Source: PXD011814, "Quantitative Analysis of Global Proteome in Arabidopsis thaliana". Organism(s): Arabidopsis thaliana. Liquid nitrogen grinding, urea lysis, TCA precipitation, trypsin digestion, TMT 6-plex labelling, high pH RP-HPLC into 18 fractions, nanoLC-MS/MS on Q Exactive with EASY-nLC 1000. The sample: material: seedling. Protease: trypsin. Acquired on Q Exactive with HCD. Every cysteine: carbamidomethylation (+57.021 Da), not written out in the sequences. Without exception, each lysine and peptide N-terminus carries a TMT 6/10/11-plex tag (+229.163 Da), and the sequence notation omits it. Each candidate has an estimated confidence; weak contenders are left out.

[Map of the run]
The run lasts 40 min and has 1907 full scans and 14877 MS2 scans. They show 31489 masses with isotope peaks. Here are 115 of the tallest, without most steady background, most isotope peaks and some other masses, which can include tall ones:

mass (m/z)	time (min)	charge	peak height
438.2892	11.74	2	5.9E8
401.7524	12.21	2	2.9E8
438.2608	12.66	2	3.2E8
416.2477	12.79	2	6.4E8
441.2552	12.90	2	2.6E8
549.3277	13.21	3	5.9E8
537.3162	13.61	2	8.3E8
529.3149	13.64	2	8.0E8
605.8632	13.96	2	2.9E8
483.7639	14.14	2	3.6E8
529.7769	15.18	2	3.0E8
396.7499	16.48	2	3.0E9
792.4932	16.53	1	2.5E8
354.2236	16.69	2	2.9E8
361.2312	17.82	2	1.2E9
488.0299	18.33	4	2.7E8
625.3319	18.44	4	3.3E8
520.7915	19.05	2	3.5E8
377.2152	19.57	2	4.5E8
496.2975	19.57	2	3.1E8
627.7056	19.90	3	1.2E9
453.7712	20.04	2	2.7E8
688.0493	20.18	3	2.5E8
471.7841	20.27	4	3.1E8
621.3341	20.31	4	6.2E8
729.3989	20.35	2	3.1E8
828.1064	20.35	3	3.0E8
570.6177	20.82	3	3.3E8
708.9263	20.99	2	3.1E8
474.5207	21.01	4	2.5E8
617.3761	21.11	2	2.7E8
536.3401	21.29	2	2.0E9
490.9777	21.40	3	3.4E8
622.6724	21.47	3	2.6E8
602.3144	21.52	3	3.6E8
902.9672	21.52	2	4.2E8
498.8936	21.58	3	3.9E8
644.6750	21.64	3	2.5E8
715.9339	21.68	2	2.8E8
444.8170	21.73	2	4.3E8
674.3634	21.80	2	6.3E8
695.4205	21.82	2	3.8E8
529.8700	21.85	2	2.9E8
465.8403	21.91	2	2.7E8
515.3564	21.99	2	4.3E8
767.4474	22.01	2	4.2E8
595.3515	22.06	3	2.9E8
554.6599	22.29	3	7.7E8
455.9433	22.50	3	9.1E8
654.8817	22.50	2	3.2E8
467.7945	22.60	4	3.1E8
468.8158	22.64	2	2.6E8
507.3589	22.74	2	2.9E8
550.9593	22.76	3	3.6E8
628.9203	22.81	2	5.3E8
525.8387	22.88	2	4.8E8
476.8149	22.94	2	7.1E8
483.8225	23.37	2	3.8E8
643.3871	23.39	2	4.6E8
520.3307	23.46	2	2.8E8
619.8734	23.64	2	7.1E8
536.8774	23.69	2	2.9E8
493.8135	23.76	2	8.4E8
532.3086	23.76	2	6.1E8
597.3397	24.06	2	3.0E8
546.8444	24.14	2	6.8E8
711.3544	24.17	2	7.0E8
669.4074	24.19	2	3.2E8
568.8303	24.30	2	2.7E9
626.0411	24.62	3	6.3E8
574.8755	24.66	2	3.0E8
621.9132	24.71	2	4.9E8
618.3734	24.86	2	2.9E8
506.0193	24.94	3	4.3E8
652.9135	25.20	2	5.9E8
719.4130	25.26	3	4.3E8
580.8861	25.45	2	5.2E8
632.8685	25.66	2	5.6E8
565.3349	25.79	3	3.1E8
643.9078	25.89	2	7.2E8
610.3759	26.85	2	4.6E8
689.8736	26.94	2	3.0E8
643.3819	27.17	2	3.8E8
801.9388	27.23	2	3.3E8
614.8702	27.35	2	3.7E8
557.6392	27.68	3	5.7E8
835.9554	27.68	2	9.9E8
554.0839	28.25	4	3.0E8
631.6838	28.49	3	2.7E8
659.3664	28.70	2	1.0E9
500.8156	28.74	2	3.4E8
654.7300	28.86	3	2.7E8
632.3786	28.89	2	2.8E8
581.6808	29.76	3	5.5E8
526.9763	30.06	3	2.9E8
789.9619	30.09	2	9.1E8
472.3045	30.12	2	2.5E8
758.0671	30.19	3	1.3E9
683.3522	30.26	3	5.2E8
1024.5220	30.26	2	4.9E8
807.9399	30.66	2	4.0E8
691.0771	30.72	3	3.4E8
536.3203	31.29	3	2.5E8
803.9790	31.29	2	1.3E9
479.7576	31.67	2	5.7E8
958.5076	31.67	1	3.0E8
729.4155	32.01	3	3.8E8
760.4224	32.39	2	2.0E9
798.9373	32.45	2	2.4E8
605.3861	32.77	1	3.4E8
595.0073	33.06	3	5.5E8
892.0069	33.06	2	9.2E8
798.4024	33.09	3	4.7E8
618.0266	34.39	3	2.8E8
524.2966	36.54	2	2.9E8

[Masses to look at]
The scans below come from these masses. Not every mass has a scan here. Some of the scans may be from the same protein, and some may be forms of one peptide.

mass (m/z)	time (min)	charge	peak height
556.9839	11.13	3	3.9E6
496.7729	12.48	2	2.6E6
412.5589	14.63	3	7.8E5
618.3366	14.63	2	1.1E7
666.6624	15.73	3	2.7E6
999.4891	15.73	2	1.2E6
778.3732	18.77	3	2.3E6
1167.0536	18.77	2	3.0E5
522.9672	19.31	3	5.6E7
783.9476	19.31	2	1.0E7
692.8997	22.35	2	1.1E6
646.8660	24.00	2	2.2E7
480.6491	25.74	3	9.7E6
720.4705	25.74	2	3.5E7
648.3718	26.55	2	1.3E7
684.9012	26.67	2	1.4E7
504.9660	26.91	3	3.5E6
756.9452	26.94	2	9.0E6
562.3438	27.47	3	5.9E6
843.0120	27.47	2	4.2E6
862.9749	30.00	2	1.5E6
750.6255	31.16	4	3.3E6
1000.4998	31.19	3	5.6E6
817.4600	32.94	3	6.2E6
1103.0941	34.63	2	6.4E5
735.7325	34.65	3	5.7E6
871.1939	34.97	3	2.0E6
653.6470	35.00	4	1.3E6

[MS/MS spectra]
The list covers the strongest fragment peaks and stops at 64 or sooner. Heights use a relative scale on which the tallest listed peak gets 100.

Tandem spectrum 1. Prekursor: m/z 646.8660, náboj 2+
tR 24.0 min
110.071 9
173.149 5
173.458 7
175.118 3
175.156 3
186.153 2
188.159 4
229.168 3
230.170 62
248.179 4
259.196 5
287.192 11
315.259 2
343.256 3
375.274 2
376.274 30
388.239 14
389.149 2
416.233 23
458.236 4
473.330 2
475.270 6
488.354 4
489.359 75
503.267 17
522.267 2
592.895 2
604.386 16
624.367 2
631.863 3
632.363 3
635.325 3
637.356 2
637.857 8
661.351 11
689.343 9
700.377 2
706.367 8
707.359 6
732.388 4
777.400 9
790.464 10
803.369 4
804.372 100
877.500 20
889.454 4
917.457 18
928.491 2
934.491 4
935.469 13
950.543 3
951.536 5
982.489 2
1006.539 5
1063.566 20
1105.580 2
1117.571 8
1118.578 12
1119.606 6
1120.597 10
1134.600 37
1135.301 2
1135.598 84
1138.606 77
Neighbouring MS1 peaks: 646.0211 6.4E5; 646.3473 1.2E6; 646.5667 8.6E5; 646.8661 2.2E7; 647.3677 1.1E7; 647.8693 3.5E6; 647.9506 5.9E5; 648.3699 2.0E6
Marked peaks: 376.274 -> y1, 489.359 -> y2, 604.386 -> y3, 790.464 -> y4, 877.500 -> y5, 1006.539 -> y6, 287.192 -> b1, 416.233 -> b2, 503.267 -> b3, 689.343 -> b4, 804.372 -> b5, 917.457 -> b6, 259.196 -> a1, 388.239 -> a2, 475.270 -> a3, 661.351 -> a4, 637.857 -> precursor-H2O++, 230.170 -> cleaved tag
Interpretation: GESWDLK
Probability: 99%
Source protein: Ferredoxin--NADP reductase, root isozyme 2, chloroplastic (RFNR2, Q9S9P8)

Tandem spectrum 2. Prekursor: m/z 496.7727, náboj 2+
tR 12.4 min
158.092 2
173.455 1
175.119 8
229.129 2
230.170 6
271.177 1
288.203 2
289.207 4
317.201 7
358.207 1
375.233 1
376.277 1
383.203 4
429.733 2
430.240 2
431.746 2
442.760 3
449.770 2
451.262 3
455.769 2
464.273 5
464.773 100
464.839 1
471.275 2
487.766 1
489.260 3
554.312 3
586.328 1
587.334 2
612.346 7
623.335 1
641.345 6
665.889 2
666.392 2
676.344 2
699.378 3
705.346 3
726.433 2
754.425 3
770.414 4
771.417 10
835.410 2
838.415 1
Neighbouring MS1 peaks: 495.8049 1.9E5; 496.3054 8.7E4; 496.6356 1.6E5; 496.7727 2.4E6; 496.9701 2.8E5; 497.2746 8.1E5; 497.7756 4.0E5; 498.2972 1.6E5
Marked peaks: 175.119 -> y1, 288.203 -> y2, 375.233 -> y3, 676.344 -> y6, 317.201 -> b1, 471.275 -> b3, 705.346 -> b5, 158.092 -> y1-NH3, 271.177 -> y2-NH3, 358.207 -> y3-NH3, 612.346 -> y6-CH4SO, 554.312 -> b4-CH4SO, 641.345 -> b5-CH4SO, 754.425 -> b6-CH4SO, 289.207 -> a1, 464.773 -> precursor-CH4SO++, 487.766 -> precursor-H2O++, 230.170 -> cleaved tag
Interpretation: SPGM[+15.9949]SLR
Probability: 99%
Source protein: Uncharacterized protein (AN1_LOCUS6532, A0A654EU67)

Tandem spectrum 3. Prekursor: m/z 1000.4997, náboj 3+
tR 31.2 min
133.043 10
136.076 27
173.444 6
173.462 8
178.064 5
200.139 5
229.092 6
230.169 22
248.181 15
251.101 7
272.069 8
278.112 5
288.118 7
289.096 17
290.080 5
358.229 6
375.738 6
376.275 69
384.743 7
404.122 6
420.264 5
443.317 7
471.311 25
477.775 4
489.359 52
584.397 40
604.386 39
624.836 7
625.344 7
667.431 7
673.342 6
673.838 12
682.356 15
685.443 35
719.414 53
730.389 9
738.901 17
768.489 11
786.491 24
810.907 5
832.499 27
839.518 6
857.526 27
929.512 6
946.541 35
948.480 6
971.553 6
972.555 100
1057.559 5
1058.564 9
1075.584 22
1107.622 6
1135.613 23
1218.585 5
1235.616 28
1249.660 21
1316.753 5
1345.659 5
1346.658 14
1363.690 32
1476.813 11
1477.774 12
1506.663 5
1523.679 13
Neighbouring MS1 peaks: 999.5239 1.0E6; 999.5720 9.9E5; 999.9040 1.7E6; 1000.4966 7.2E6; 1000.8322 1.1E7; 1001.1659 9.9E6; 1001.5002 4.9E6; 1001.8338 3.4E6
Marked peaks: 376.275 -> y1, 489.359 -> y2, 604.386 -> y3, 719.414 -> y4, 832.499 -> y5, 946.541 -> y6, 1075.584 -> y7, 1235.616 -> y8, 358.229 -> b2, 471.311 -> b3, 584.397 -> b4, 685.443 -> b5, 786.491 -> b6, 857.526 -> b7, 972.555 -> b8, 1135.613 -> b9, 1249.660 -> b10, 1363.690 -> b11, 929.512 -> y6-NH3, 1057.559 -> y7-H2O, 1058.564 -> y7-NH3, 1218.585 -> y8-NH3, 1345.659 -> y9-H2O, 673.342 -> y9-H2O++, 1506.663 -> y10-NH3, 667.431 -> b5-H2O, 768.489 -> b6-H2O, 839.518 -> b7-H2O, 443.317 -> a3, 1107.622 -> a9, 229.092 -> internal-NN, 272.069 -> internal-CE-H2O, 278.112 -> internal-YN, 288.118 -> internal-TAD, 289.096 -> internal-CQ, 290.080 -> internal-CE, 404.122 -> internal-CEN, 133.043 -> immonium C(cam), 136.076 -> immonium Y, 230.169 -> cleaved tag
Interpretation: AGLLTTADYNNLCQCENLDDIK
Probability: 99%
Source protein: V-type proton ATPase subunit d1 (VHA-d1, Q9LJI5) (or a close relative)

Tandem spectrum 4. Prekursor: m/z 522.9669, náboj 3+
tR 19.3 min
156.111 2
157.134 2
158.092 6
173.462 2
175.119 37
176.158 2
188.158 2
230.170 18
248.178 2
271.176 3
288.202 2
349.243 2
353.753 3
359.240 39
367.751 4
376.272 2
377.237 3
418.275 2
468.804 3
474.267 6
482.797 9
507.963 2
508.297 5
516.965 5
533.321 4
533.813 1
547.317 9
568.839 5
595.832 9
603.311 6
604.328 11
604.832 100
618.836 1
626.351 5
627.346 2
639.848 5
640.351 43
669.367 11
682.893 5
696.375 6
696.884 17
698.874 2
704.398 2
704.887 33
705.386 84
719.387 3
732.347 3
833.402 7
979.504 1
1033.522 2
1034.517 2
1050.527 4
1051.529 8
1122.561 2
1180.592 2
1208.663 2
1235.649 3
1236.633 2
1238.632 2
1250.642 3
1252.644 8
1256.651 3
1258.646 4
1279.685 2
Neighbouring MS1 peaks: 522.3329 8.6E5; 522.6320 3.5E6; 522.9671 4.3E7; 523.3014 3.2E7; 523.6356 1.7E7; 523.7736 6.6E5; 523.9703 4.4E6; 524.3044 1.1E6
Marked peaks: 175.119 -> y1, 288.202 -> y2, 359.240 -> y3, 474.267 -> y4, 603.311 -> y5, 732.347 -> y6, 833.402 -> y7, 595.832 -> y8++, 377.237 -> b1, 367.751 -> b2++, 418.275 -> b3++, 482.797 -> b4++, 547.317 -> b5++, 1208.663 -> b6, 604.832 -> b6++, 1279.685 -> b7, 640.351 -> b7++, 696.884 -> b8++, 158.092 -> y1-NH3, 271.176 -> y2-NH3, 349.243 -> a1, 516.965 -> precursor-H2O+++, 230.170 -> cleaved tag
Interpretation: FKTEEDAIR
Probability: 99%
Source protein: Succinate-semialdehyde dehydrogenase, mitochondrial (ALDH5F1, Q9SAK4)

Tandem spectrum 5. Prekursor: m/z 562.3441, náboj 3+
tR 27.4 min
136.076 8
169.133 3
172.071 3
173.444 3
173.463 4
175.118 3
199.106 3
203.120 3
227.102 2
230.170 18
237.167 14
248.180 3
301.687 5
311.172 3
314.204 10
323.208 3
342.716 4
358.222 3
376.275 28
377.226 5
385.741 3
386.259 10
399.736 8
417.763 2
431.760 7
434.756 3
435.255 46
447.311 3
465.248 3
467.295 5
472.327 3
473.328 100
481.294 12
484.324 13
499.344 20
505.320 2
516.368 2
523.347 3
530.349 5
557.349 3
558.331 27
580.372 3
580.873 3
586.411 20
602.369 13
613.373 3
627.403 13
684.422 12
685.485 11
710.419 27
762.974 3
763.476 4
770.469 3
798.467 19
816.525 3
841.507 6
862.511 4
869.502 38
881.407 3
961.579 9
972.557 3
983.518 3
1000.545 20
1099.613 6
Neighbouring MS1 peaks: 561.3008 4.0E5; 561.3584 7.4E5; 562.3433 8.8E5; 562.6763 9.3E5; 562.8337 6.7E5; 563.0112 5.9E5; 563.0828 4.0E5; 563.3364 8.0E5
Marked peaks: 376.275 -> y1, 473.328 -> y2, 237.167 -> y2++, 586.411 -> y3, 685.485 -> y4, 816.525 -> y5, 386.259 -> b2, 499.344 -> b3, 627.403 -> b4, 684.422 -> b5, 798.467 -> b6, 869.502 -> b7, 1000.545 -> b8, 1099.613 -> b9, 983.518 -> b8-NH3, 770.469 -> a6, 841.507 -> a7, 172.071 -> internal-GN, 230.170 -> cleaved tag
Interpretation: GVLQGNAMVLPK
Probability: 99%
Source protein: 12S seed storage protein CRC (CRC, Q96318)

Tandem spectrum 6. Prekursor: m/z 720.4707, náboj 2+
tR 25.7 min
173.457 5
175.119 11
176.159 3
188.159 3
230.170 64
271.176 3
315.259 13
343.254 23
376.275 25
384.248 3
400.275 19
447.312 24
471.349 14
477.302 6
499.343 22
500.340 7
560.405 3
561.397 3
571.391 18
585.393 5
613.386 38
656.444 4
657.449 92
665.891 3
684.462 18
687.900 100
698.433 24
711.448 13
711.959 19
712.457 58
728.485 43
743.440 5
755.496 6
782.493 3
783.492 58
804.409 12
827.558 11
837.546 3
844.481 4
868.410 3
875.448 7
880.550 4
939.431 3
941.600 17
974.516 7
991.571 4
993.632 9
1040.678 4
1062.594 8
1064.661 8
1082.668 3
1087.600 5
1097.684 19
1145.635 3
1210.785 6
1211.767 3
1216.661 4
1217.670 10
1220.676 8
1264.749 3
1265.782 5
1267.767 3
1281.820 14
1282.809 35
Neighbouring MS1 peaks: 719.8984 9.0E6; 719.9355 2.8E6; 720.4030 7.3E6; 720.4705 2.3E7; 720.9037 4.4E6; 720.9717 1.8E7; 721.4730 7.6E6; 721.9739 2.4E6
Marked peaks: 376.275 -> y1, 447.312 -> y2, 657.449 -> y4, 728.485 -> y5, 827.558 -> y6, 941.600 -> y7, 1040.678 -> y8, 1097.684 -> y9, 343.254 -> b1, 400.275 -> b2, 499.343 -> b3, 613.386 -> b4, 712.457 -> b5, 783.492 -> b6, 880.550 -> b7, 993.632 -> b8, 1064.661 -> b9, 315.259 -> a1, 471.349 -> a3, 585.393 -> a4, 684.462 -> a5, 755.496 -> a6, 711.959 -> precursor-NH3++, 230.170 -> cleaved tag
Interpretation: LGVNVAPIAK
Probability: 99%
Source protein: Jacalin-related lectin 35 (JAL35, O04309)
Probably co-isolated: M[+15.9949]AFTGDAVLIR, charge 2, m/z 719.90; its peaks: 175.119 -> y1, 571.391 -> y5, 743.440 -> y7, 868.410 -> b6, 1062.594 -> y10

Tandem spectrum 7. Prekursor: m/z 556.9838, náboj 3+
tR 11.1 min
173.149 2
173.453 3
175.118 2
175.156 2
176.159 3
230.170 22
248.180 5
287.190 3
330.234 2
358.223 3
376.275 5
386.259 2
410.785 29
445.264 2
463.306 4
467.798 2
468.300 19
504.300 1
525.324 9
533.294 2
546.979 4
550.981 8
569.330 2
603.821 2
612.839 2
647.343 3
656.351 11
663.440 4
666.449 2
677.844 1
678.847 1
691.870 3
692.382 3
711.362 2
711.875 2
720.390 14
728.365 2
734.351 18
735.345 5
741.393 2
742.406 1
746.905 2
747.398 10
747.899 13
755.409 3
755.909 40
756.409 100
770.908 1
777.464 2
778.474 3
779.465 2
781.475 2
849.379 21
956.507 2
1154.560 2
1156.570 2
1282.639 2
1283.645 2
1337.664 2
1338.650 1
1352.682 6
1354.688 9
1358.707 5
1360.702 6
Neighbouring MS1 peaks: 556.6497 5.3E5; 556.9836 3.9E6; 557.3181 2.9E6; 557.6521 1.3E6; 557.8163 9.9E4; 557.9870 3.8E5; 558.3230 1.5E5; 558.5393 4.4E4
Marked peaks: 376.275 -> y1, 463.306 -> y2, 410.785 -> y3++, 468.300 -> y4++, 569.330 -> y6++, 612.839 -> y7++, 656.351 -> y8++, 691.870 -> y9++, 287.190 -> b1, 358.223 -> b2, 445.264 -> b3, 734.351 -> b6, 849.379 -> b7, 603.821 -> b8++, 647.343 -> b9++, 330.234 -> a2, 550.981 -> precursor-H2O+++, 230.170 -> cleaved tag
Interpretation: GASSSDDKSK
Probability: 99%
Source protein: Mitochondrial import receptor subunit TOM7-1 (TOM7-1, Q9ASY8)

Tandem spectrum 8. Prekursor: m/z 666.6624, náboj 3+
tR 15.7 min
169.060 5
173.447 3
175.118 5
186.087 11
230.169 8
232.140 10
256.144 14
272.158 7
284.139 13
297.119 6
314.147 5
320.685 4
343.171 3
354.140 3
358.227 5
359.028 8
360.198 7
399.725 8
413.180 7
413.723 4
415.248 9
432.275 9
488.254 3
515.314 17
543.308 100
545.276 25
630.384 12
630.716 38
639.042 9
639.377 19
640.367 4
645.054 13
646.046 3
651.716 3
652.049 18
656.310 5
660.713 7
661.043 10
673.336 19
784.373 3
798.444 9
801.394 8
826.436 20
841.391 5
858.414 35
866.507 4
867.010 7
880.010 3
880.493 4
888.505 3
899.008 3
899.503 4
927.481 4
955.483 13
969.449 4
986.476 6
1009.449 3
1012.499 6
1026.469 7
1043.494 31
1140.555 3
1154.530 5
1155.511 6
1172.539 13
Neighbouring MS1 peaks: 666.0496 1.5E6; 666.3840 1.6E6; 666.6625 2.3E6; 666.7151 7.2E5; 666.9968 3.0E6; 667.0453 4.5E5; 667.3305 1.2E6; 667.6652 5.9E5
Marked peaks: 175.118 -> y1, 232.140 -> y2, 360.198 -> y3, 488.254 -> y4, 545.276 -> y5, 673.336 -> y6, 801.394 -> y7, 858.414 -> y8, 986.476 -> y9, 1043.494 -> y10, 1172.539 -> y11, 358.227 -> b1, 415.248 -> b2, 543.308 -> b3, 640.367 -> b4, 826.436 -> b5, 955.483 -> b6, 1012.499 -> b7, 1140.555 -> b8, 343.171 -> y3-NH3, 656.310 -> y6-NH3, 784.373 -> y7-NH3, 841.391 -> y8-NH3, 969.449 -> y9-NH3, 1026.469 -> y10-NH3, 1154.530 -> y11-H2O, 1155.511 -> y11-NH3, 515.314 -> a3, 798.444 -> a5, 927.481 -> a6, 186.087 -> internal-GQ, 256.144 -> internal-PW-CO, 284.139 -> internal-PW, 314.147 -> internal-QGQ, 413.180 -> internal-PWE, 230.169 -> cleaved tag
Interpretation: QGQPWEGQGQQGQQGR
Probability: 99%
Source protein: 12S seed storage protein CRC (CRC, Q96318)

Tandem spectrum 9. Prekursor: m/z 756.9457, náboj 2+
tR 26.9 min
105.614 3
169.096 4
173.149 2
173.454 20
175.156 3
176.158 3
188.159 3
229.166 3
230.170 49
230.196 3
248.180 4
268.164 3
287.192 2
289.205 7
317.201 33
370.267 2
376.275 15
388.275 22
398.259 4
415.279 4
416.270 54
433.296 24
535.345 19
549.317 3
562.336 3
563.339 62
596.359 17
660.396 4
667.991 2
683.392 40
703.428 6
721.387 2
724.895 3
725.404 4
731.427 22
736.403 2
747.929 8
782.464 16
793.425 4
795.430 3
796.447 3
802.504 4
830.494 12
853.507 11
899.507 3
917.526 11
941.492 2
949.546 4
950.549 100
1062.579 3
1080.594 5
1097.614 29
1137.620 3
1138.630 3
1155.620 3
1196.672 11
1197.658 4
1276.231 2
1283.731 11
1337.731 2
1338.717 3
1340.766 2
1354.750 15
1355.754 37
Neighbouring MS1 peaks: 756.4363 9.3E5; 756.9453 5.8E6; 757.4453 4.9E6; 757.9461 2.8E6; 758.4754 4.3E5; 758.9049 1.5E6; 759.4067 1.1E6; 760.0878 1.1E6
Marked peaks: 376.275 -> y1, 433.296 -> y2, 596.359 -> y3, 683.392 -> y4, 782.464 -> y5, 950.549 -> y7, 1097.614 -> y8, 549.317 -> y8++, 317.201 -> b1, 416.270 -> b2, 563.339 -> b3, 660.396 -> b4, 731.427 -> b5, 830.494 -> b6, 917.526 -> b7, 1080.594 -> b8, 1137.620 -> b9, 398.259 -> b2-H2O, 899.507 -> b7-H2O, 1062.579 -> b8-H2O, 289.205 -> a1, 388.275 -> a2, 535.345 -> a3, 703.428 -> a5, 802.504 -> a6, 169.096 -> internal-PA, 268.164 -> internal-PAV, 230.170 -> cleaved tag, 1138.630 -> b9 13C
Interpretation: SVFPAVSYGK
Probability: 99%
Source protein: Thiohydroximate-O-sulfate sulfur/sulfate-lyase (nitrile-forming) NSP5 (NSP5, Q93XW5)

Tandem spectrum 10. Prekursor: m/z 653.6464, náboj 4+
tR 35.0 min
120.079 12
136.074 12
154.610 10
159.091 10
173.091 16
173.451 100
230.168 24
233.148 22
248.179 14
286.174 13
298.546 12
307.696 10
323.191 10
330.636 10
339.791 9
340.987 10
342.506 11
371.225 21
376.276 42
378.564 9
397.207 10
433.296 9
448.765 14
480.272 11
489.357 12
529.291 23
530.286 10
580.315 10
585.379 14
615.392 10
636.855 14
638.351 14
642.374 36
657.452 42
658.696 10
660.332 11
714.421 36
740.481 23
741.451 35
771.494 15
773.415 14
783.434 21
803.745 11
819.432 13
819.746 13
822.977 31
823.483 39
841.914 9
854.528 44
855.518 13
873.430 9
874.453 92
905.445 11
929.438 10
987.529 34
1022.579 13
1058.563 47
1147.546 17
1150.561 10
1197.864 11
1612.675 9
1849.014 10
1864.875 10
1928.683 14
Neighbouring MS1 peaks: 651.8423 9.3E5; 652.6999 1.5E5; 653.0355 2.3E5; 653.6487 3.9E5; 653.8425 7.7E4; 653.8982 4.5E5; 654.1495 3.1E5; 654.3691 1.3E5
Marked peaks: 376.276 -> y1, 489.357 -> y2, 657.452 -> y4, 771.494 -> y5, 1022.579 -> y7, 822.977 -> y13++, 529.291 -> b3, 642.374 -> b4, 741.451 -> b5, 854.528 -> b6, 397.207 -> internal-PLAD, 230.168 -> cleaved tag, 823.483 -> y13++ 13C
Interpretation: GQNLVLIPLADLINHNPAIK
Probability: 99%
Source protein: [Fructose-bisphosphate aldolase]-lysine N-methyltransferase, chloroplastic (LSMT-L, Q9XI84)

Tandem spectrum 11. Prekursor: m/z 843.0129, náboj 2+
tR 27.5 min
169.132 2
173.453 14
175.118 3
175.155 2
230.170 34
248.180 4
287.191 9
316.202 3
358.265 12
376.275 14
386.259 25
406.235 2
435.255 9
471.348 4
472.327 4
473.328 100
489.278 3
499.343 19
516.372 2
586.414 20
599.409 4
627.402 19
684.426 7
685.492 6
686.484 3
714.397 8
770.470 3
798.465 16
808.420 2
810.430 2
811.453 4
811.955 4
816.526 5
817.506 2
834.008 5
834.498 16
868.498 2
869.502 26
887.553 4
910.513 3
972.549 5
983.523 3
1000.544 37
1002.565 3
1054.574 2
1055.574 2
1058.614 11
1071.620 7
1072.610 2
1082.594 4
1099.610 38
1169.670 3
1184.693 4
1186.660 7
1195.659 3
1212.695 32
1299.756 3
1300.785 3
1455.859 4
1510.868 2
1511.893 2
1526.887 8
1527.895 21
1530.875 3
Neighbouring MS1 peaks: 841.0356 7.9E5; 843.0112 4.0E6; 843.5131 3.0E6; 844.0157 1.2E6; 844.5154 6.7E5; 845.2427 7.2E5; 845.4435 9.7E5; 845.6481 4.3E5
Same neutral mass as scan 5, in a different charge state and at about the same time. The peaks in common include scan 5's b6, b7, b8, b9, y1, y2, y3 and y5.
Marked peaks: 376.275 -> y1, 473.328 -> y2, 586.414 -> y3, 816.526 -> y5, 887.553 -> y6, 1058.614 -> y8, 1299.756 -> y10, 287.191 -> b1, 386.259 -> b2, 499.343 -> b3, 627.402 -> b4, 684.426 -> b5, 798.465 -> b6, 869.502 -> b7, 1000.544 -> b8, 1099.610 -> b9, 1212.695 -> b10, 983.523 -> b8-NH3, 1082.594 -> b9-NH3, 1195.659 -> b10-NH3, 358.265 -> a2, 471.348 -> a3, 599.409 -> a4, 770.470 -> a6, 972.549 -> a8, 1071.620 -> a9, 1184.693 -> a10, 834.008 -> precursor-H2O++, 834.498 -> precursor-NH3++, 230.170 -> cleaved tag
Interpretation: GVLQGNAMVLPK
Probability: 99%
Source protein: 12S seed storage protein CRC (CRC, Q96318)

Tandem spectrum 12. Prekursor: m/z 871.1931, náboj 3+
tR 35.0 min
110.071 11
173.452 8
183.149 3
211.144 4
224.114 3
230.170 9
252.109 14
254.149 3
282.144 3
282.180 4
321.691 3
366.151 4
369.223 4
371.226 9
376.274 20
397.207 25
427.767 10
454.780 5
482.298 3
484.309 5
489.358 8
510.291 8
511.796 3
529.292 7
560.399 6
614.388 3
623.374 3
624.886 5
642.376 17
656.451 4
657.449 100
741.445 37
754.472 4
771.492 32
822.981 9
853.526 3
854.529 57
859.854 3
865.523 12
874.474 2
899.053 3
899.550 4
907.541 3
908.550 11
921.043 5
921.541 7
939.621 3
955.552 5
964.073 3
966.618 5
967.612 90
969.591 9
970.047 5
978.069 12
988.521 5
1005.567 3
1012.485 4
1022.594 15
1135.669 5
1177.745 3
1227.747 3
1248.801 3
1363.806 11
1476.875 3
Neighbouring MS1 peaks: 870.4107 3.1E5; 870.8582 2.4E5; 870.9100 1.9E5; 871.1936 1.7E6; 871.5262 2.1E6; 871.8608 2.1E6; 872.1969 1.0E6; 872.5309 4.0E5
Same neutral mass as scan 10, in a different charge state and at about the same time. The peaks in common include that scan's b5, b6, y1, y2, y4, y5, y7 and y13++.
Marked peaks: 376.274 -> y1, 489.358 -> y2, 560.399 -> y3, 657.449 -> y4, 771.492 -> y5, 908.550 -> y6, 454.780 -> y6++, 1022.594 -> y7, 511.796 -> y7++, 1135.669 -> y8, 624.886 -> y9++, 822.981 -> y13++, 529.292 -> b3, 642.376 -> b4, 741.445 -> b5, 854.529 -> b6, 967.612 -> b7, 1177.745 -> b9, 1248.801 -> b10, 1363.806 -> b11, 921.043 -> b15++, 978.069 -> b16++, 754.472 -> y5-NH3, 1005.567 -> y7-NH3, 939.621 -> a7, 865.523 -> precursor-NH3+++, 183.149 -> internal-IP-CO, 211.144 -> internal-IP, 224.114 -> internal-NH-CO, 252.109 -> internal-NH, 282.180 -> internal-PLA, 366.151 -> internal-NHN, 397.207 -> internal-PLAD, 510.291 -> internal-PLADL, 623.374 -> internal-PLADLI, 110.071 -> immonium H, 230.170 -> cleaved tag, 921.541 -> b15++ 13C
Interpretation: GQNLVLIPLADLINHNPAIK
Probability: 99%
Source protein: [Fructose-bisphosphate aldolase]-lysine N-methyltransferase, chloroplastic (LSMT-L, Q9XI84)

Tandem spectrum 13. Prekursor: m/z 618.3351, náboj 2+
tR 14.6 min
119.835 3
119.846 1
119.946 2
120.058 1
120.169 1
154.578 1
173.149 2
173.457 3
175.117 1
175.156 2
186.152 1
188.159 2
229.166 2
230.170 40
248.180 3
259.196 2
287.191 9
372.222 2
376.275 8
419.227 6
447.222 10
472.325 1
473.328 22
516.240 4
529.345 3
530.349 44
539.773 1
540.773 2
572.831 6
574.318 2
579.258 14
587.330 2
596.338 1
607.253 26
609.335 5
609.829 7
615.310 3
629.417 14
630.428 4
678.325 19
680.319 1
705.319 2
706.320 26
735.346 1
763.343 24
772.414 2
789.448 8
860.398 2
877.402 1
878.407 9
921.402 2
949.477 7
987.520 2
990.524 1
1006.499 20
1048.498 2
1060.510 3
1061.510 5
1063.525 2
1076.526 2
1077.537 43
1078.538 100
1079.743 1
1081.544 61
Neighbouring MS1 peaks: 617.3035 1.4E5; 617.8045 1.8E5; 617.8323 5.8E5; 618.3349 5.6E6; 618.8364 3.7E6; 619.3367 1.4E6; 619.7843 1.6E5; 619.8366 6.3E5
Marked peaks: 376.275 -> y1, 473.328 -> y2, 530.349 -> y3, 629.417 -> y4, 789.448 -> y5, 949.477 -> y6, 287.191 -> b1, 447.222 -> b2, 607.253 -> b3, 706.320 -> b4, 763.343 -> b5, 860.398 -> b6, 772.414 -> y5-NH3, 259.196 -> a1, 419.227 -> a2, 579.258 -> a3, 678.325 -> a4, 735.346 -> a5, 609.335 -> precursor-H2O++, 230.170 -> cleaved tag
Interpretation: GCCVGPK
Probability: 99%
Source protein: Large ribosomal subunit protein uL3z (ARP1, P17094) (or a close relative)

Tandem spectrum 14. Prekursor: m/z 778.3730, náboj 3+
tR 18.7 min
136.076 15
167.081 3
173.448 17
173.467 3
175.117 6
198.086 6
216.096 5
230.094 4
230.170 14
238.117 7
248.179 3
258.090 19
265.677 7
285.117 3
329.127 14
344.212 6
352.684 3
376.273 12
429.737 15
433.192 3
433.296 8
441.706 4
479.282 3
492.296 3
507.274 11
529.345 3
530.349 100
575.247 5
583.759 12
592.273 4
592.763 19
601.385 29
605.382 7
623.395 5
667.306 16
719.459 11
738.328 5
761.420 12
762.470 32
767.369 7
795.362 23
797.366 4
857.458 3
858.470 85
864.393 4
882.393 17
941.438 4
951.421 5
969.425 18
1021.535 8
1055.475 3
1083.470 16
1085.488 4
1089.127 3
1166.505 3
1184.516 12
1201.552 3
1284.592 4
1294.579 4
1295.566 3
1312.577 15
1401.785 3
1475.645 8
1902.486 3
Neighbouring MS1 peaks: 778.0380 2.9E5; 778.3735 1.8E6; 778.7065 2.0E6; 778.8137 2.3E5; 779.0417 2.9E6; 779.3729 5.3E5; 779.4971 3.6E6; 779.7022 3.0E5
Marked peaks: 376.273 -> y1, 433.296 -> y2, 530.349 -> y3, 265.677 -> y3++, 601.385 -> y4, 761.420 -> y5, 858.470 -> y6, 429.737 -> y6++, 1021.535 -> y7, 344.212 -> b1, 507.274 -> b2, 667.306 -> b3, 795.362 -> b4, 882.393 -> b5, 969.425 -> b6, 1083.470 -> b7, 1184.516 -> b8, 1312.577 -> b9, 1475.645 -> b10, 864.393 -> b5-H2O, 951.421 -> b6-H2O, 1166.505 -> b8-H2O, 479.282 -> a2, 767.369 -> a4, 941.438 -> a6, 1055.475 -> a7, 198.086 -> internal-QS-H2O, 216.096 -> internal-QS, 230.094 -> internal-PC-CO, 258.090 -> internal-PC, 329.127 -> internal-PCA, 136.076 -> immonium Y, 230.170 -> cleaved tag
Interpretation: NYCQSSNTQYPCAPGK
Probability: 99%
Source protein: Endochitinase At2g43590 (At2g43590, O24658)

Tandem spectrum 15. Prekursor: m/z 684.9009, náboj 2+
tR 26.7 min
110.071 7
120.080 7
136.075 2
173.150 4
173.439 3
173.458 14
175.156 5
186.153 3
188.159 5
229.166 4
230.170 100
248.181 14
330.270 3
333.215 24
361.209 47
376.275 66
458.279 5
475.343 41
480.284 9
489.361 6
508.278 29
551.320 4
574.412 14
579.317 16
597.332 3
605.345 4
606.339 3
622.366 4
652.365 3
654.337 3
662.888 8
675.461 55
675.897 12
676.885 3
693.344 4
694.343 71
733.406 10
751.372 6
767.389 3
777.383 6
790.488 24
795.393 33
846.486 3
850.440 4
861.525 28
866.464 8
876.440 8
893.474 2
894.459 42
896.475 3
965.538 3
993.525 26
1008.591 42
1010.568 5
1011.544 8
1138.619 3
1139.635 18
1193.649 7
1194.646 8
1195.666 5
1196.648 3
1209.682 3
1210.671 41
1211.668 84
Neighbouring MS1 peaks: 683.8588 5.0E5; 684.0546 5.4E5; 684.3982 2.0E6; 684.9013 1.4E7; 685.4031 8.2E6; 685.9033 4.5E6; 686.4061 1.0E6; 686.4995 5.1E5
Marked peaks: 376.275 -> y1, 475.343 -> y2, 574.412 -> y3, 675.461 -> y4, 790.488 -> y5, 861.525 -> y6, 1008.591 -> y7, 361.209 -> b1, 508.278 -> b2, 579.317 -> b3, 694.343 -> b4, 795.393 -> b5, 894.459 -> b6, 993.525 -> b7, 777.383 -> b5-H2O, 333.215 -> a1, 480.284 -> a2, 551.320 -> a3, 866.464 -> a6, 965.538 -> a7, 675.897 -> precursor-H2O++, 120.080 -> immonium F, 230.170 -> cleaved tag
Interpretation: MFADTVVK
Probability: 99%
Source protein: Abscisic acid receptor PYR1 (PYR1, O49686)

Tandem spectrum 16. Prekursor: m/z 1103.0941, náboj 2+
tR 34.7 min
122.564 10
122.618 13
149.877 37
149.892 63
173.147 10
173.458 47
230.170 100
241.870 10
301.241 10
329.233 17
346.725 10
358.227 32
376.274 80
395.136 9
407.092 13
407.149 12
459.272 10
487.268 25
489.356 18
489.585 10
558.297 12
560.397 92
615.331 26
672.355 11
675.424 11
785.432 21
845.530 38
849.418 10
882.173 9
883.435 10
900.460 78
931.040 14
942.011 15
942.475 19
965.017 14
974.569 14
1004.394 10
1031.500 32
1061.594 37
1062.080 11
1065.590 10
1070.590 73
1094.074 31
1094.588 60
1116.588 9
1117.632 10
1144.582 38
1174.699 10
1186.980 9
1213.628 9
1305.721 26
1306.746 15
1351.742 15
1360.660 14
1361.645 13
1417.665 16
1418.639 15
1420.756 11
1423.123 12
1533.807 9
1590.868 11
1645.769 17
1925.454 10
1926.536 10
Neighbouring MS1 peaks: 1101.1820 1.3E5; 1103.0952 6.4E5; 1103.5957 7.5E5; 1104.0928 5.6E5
Marked peaks: 376.274 -> y1, 489.356 -> y2, 560.397 -> y3, 675.424 -> y4, 845.530 -> y6, 974.569 -> y7, 1061.594 -> y8, 1174.699 -> y9, 1305.721 -> y10, 1420.756 -> y11, 1590.868 -> y13, 358.227 -> b1, 487.268 -> b2, 615.331 -> b3, 672.355 -> b4, 785.432 -> b5, 900.460 -> b6, 1031.500 -> b7, 1144.582 -> b8, 1360.660 -> b10, 1417.665 -> b11, 1645.769 -> b13, 883.435 -> b6-NH3, 1213.628 -> b9-H2O, 459.272 -> a2, 1116.588 -> a8, 1094.074 -> precursor-H2O++, 1094.588 -> precursor-NH3++, 230.170 -> cleaved tag
Interpretation: QEQGLDMISEGLDALK
Probability: 99%
Source protein: Syntaxin-71 (SYP71, Q9SF29)

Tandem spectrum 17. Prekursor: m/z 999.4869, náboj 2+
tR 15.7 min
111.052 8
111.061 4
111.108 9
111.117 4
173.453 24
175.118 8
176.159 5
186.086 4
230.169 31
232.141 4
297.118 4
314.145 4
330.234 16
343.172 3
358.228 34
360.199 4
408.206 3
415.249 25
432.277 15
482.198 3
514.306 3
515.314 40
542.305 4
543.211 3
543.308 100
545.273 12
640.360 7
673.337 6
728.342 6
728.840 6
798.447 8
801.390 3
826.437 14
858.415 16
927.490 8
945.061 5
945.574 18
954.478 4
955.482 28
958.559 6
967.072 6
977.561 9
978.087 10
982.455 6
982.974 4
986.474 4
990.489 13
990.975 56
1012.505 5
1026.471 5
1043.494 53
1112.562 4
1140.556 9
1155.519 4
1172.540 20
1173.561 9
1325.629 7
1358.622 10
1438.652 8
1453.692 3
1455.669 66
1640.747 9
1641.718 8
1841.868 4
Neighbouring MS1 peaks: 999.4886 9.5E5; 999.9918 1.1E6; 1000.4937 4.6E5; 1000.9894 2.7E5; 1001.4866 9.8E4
Same neutral mass as scan 8, in a different charge state and at about the same time. Recurring here: that scan's y3, y5, y6, y7, y8, y9, y10 and y11.
Marked peaks: 175.118 -> y1, 232.141 -> y2, 360.199 -> y3, 545.273 -> y5, 673.337 -> y6, 801.390 -> y7, 858.415 -> y8, 986.474 -> y9, 1043.494 -> y10, 1172.540 -> y11, 1358.622 -> y12, 1455.669 -> y13, 728.342 -> y13++, 1640.747 -> y15, 358.228 -> b1, 415.249 -> b2, 543.308 -> b3, 640.360 -> b4, 826.437 -> b5, 955.482 -> b6, 1012.505 -> b7, 1140.556 -> b8, 1325.629 -> b10, 1453.692 -> b11, 343.172 -> y3-NH3, 1026.471 -> y10-NH3, 1155.519 -> y11-NH3, 1438.652 -> y13-NH3, 330.234 -> a1, 515.314 -> a3, 798.447 -> a5, 927.490 -> a6, 1112.562 -> a8, 990.489 -> precursor-H2O++, 990.975 -> precursor-NH3++, 186.086 -> internal-GQ, 314.145 -> internal-QGQ, 230.169 -> cleaved tag, 728.840 -> y13++ 13C
Interpretation: QGQPWEGQGQQGQQGR
Probability: 99%
Source protein: 12S seed storage protein CRC (CRC, Q96318)

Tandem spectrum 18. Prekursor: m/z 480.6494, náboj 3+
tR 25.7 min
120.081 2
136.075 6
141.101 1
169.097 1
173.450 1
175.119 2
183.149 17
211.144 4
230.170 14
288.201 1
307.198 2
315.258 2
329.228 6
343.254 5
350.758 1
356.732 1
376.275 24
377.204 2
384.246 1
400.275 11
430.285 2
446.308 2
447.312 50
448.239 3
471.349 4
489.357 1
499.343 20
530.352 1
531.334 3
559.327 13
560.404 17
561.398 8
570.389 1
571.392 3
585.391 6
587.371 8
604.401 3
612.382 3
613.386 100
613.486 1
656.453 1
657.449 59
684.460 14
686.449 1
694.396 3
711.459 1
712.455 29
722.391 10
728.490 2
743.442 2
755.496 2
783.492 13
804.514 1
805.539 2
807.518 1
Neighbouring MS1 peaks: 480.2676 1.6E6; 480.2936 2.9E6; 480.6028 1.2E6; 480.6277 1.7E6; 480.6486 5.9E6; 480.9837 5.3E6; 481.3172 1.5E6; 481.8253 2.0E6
Same neutral mass as scan 6, in a different charge state and at about the same time. Recurring here: scan 6's b3, b4, b5, b6, y1, y2, y4 and y5.
Marked peaks: 376.275 -> y1, 447.312 -> y2, 657.449 -> y4, 329.228 -> y4++, 728.490 -> y5, 343.254 -> b1, 400.275 -> b2, 499.343 -> b3, 613.386 -> b4, 712.455 -> b5, 783.492 -> b6, 430.285 -> y2-NH3, 711.459 -> y5-NH3, 315.258 -> a1, 471.349 -> a3, 585.391 -> a4, 684.460 -> a5, 755.496 -> a6, 141.101 -> internal-AP-CO, 169.097 -> internal-AP, 183.149 -> internal-PI-CO, 211.144 -> internal-PI, 230.170 -> cleaved tag
Interpretation: LGVNVAPIAK
Probability: 99%
Source protein: Jacalin-related lectin 35 (JAL35, O04309)

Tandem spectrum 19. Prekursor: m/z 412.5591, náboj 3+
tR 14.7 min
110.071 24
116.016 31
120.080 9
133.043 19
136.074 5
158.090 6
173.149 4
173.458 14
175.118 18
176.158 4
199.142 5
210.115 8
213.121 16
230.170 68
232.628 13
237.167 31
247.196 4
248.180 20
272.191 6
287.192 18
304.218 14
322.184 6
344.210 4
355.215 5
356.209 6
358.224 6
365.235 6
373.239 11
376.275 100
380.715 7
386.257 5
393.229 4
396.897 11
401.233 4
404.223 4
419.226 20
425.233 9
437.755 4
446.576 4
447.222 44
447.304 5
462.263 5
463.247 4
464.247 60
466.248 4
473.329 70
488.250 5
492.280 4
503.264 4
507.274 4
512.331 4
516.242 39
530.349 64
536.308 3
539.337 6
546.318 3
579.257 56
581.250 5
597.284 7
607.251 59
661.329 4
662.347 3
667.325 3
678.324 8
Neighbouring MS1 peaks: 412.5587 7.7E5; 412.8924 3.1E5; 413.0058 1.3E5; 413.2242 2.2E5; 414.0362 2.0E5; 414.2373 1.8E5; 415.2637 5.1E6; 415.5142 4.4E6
The same neutral mass as scan 13, in a different charge state and at about the same time. Recurring here: that scan's b1, b2, b3, y1, y2 and y3.
Marked peaks: 376.275 -> y1, 473.329 -> y2, 237.167 -> y2++, 530.349 -> y3, 287.192 -> b1, 447.222 -> b2, 607.251 -> b3, 419.226 -> a2, 579.257 -> a3, 133.043 -> immonium C(cam), 230.170 -> cleaved tag
Interpretation: GCCVGPK
Probability: 98%
Source protein: Large ribosomal subunit protein uL3z (ARP1, P17094) (or a close relative)

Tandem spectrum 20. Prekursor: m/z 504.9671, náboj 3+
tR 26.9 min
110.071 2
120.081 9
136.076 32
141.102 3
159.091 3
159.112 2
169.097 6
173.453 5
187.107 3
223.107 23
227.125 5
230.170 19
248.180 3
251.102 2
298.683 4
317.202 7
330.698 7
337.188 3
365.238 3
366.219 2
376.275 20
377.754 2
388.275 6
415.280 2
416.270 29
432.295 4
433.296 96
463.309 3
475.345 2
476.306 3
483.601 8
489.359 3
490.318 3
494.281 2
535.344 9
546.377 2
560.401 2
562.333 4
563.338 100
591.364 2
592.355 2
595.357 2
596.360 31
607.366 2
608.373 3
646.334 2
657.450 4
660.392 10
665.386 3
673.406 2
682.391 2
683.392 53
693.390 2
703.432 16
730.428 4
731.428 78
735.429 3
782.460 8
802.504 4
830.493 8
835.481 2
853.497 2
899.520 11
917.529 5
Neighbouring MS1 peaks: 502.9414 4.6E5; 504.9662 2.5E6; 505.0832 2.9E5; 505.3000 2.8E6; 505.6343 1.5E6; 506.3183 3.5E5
The same neutral mass as scan 9, in a different charge state and at about the same time. Shared peaks include scan 9's b5, b6, b7, y1, y2, y3, y4 and y5.
Marked peaks: 376.275 -> y1, 433.296 -> y2, 596.360 -> y3, 298.683 -> y3++, 683.392 -> y4, 782.460 -> y5, 853.497 -> y6, 317.202 -> b1, 416.270 -> b2, 563.338 -> b3, 660.392 -> b4, 731.428 -> b5, 830.493 -> b6, 917.529 -> b7, 665.386 -> y4-H2O, 835.481 -> y6-H2O, 899.520 -> b7-H2O, 388.275 -> a2, 535.344 -> a3, 703.432 -> a5, 802.504 -> a6, 141.102 -> internal-PA-CO, 159.112 -> internal-VS-CO, 169.097 -> internal-PA, 187.107 -> internal-VS, 223.107 -> internal-SY-CO, 251.102 -> internal-SY, 120.081 -> immonium F, 136.076 -> immonium Y, 230.170 -> cleaved tag
Interpretation: SVFPAVSYGK
Probability: 99%
Source protein: Thiohydroximate-O-sulfate sulfur/sulfate-lyase (nitrile-forming) NSP5 (NSP5, Q93XW5)

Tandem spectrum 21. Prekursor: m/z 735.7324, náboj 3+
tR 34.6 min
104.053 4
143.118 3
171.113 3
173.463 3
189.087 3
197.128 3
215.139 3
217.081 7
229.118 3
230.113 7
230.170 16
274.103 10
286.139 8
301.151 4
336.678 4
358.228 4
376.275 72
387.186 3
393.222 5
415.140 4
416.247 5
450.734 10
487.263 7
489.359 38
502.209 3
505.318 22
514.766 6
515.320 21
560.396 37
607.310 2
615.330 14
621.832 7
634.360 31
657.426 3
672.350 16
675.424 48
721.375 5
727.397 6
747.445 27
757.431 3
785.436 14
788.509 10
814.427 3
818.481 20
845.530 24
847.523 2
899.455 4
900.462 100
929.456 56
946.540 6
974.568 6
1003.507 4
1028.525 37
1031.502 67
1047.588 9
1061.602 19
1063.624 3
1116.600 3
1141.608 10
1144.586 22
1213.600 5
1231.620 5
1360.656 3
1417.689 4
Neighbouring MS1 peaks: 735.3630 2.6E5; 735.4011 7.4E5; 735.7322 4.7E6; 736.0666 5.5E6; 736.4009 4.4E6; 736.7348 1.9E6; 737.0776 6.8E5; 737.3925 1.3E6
The same neutral mass as scan 16, in a different charge state and at about the same time. Recurring here: that scan's b11, y1, y2, y3, y4, y6, y7 and y8.
Marked peaks: 376.275 -> y1, 489.359 -> y2, 560.396 -> y3, 675.424 -> y4, 788.509 -> y5, 845.530 -> y6, 974.568 -> y7, 1061.602 -> y8, 358.228 -> b1, 615.330 -> b3, 672.350 -> b4, 785.436 -> b5, 900.462 -> b6, 1031.502 -> b7, 1144.586 -> b8, 1231.620 -> b9, 1360.656 -> b10, 1417.689 -> b11, 1213.600 -> b9-H2O, 1003.507 -> a7, 143.118 -> internal-GL-CO, 171.113 -> internal-GL, 189.087 -> internal-SE-CO, 217.081 -> internal-SE, 229.118 -> internal-LD, 274.103 -> internal-SEG, 286.139 -> internal-GLD, 387.186 -> internal-ISEG, 104.053 -> immonium M, 230.170 -> cleaved tag
Interpretation: QEQGLDMISEGLDALK
Probability: 99%
Source protein: Syntaxin-71 (SYP71, Q9SF29)

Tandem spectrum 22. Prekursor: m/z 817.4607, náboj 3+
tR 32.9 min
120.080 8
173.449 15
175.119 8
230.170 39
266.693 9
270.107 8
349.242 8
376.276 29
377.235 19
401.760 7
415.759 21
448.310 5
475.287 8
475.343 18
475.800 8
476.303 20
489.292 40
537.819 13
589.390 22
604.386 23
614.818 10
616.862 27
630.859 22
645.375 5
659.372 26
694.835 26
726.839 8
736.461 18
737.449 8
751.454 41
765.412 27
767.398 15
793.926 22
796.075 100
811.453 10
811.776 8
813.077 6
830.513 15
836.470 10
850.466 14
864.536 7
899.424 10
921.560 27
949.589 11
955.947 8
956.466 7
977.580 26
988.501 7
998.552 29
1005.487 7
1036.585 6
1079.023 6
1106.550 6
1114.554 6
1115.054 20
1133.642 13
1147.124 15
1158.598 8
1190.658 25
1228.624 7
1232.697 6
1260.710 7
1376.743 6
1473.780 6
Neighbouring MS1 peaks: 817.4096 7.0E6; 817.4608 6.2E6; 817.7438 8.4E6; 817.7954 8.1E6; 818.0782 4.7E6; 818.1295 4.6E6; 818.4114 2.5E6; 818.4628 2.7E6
Marked peaks: 376.276 -> y1, 475.343 -> y2, 604.386 -> y3, 751.454 -> y4, 864.536 -> y5, 921.560 -> y6, 1036.585 -> y7, 1133.642 -> y8, 1190.658 -> y9, 1376.743 -> y10, 1473.780 -> y11, 830.513 -> b3, 415.759 -> b3++, 977.580 -> b4, 489.292 -> b4++, 537.819 -> b5++, 1260.710 -> b6, 630.859 -> b6++, 659.372 -> b7++, 765.412 -> b9++, 793.926 -> b10++, 850.466 -> b11++, 949.589 -> a4, 811.453 -> precursor-H2O+++, 811.776 -> precursor-NH3+++, 270.107 -> internal-GPD, 120.080 -> immonium F, 230.170 -> cleaved tag
Interpretation: NKEFPWGPDGLFEVK
Probability: 98%
Source protein: Cytochrome c oxidase subunit 6a, mitochondrial (COX6A, Q9T070)

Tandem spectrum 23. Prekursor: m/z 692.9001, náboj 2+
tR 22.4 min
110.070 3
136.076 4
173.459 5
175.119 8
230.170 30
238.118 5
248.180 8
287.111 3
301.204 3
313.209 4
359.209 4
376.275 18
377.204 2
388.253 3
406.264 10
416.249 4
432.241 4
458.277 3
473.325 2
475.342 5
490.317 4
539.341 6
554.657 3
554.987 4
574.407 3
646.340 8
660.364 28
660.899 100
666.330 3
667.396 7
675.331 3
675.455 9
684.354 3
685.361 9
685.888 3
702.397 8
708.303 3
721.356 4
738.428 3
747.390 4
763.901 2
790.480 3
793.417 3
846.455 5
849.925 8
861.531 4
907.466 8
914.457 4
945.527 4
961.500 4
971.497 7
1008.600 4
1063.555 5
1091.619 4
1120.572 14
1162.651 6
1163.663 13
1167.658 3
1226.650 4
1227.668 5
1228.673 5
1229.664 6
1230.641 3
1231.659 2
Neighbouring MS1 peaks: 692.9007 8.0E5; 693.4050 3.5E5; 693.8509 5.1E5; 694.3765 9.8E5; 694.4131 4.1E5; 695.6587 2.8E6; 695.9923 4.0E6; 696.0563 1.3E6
Compared with scan 15, the neutral mass is about 16.00 Da heavier. Shared peaks include that scan's y1, y2, y3, y4, y5, y6 and y7. Shifted by that mass: that scan's b1 to 377.204.
Marked peaks: 376.275 -> y1, 475.342 -> y2, 574.407 -> y3, 675.455 -> y4, 790.480 -> y5, 861.531 -> y6, 1008.600 -> y7, 377.204 -> b1, 646.340 -> b4-CH4SO, 747.390 -> b5-CH4SO, 846.455 -> b6-CH4SO, 945.527 -> b7-CH4SO, 660.899 -> precursor-CH4SO++, 230.170 -> cleaved tag
Interpretation: M[+15.9949]FADTVVK
Probability: 90%
Source protein: Abscisic acid receptor PYR1 (PYR1, O49686)

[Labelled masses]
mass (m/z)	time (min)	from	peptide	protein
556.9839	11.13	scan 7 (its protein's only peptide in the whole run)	GASSSDDKSK	TOM7-1 (rests on one peptide)
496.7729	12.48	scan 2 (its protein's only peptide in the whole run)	SPGM[+15.9949]SLR	Uncharacterized protein (A0A654EU67) (rests on one peptide)
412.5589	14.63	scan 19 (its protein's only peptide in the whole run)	GCCVGPK	ARP1 (or a close relative) (rests on one peptide)
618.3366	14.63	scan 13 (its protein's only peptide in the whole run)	GCCVGPK	ARP1 (or a close relative) (rests on one peptide)
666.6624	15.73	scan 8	QGQPWEGQGQQGQQGR	CRC
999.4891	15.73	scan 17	QGQPWEGQGQQGQQGR	CRC
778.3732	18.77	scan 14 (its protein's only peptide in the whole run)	NYCQSSNTQYPCAPGK	At2g43590 (rests on one peptide)
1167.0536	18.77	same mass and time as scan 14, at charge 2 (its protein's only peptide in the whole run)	NYCQSSNTQYPCAPGK	At2g43590 (rests on one peptide)
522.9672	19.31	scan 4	FKTEEDAIR	ALDH5F1
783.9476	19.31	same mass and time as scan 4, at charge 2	FKTEEDAIR	ALDH5F1
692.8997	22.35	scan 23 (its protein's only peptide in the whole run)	M[+15.9949]FADTVVK	PYR1 (rests on one peptide)
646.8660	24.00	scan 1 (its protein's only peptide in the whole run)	GESWDLK	RFNR2 (rests on one peptide)
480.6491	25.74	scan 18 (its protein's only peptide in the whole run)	LGVNVAPIAK	JAL35 (rests on one peptide)
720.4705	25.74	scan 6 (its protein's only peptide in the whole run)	LGVNVAPIAK	JAL35 (rests on one peptide)
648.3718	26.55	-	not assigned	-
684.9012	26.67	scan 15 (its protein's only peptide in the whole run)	MFADTVVK	PYR1 (rests on one peptide)
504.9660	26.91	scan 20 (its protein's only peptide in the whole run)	SVFPAVSYGK	NSP5 (rests on one peptide)
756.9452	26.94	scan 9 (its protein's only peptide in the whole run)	SVFPAVSYGK	NSP5 (rests on one peptide)
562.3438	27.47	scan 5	GVLQGNAMVLPK	CRC
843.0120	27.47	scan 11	GVLQGNAMVLPK	CRC
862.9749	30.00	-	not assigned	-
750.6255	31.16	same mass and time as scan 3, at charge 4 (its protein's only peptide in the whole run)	AGLLTTADYNNLCQCENLDDIK	VHA-d1 (or a close relative) (rests on one peptide)
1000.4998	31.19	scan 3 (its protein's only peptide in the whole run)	AGLLTTADYNNLCQCENLDDIK	VHA-d1 (or a close relative) (rests on one peptide)
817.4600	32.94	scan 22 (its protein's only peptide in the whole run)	NKEFPWGPDGLFEVK	COX6A (rests on one peptide)
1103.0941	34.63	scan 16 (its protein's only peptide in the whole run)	QEQGLDMISEGLDALK	SYP71 (rests on one peptide)
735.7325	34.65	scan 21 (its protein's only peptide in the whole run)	QEQGLDMISEGLDALK	SYP71 (rests on one peptide)
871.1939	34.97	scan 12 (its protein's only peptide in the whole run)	GQNLVLIPLADLINHNPAIK	LSMT-L (rests on one peptide)
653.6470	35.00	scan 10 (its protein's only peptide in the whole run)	GQNLVLIPLADLINHNPAIK	LSMT-L (rests on one peptide)

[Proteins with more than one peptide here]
- Scans 5, 8, 11 and 17: 2 peptides of 12S seed storage protein CRC (CRC, Q96318). These scans cover residues 139-154 and 385-396 of its 524 residues.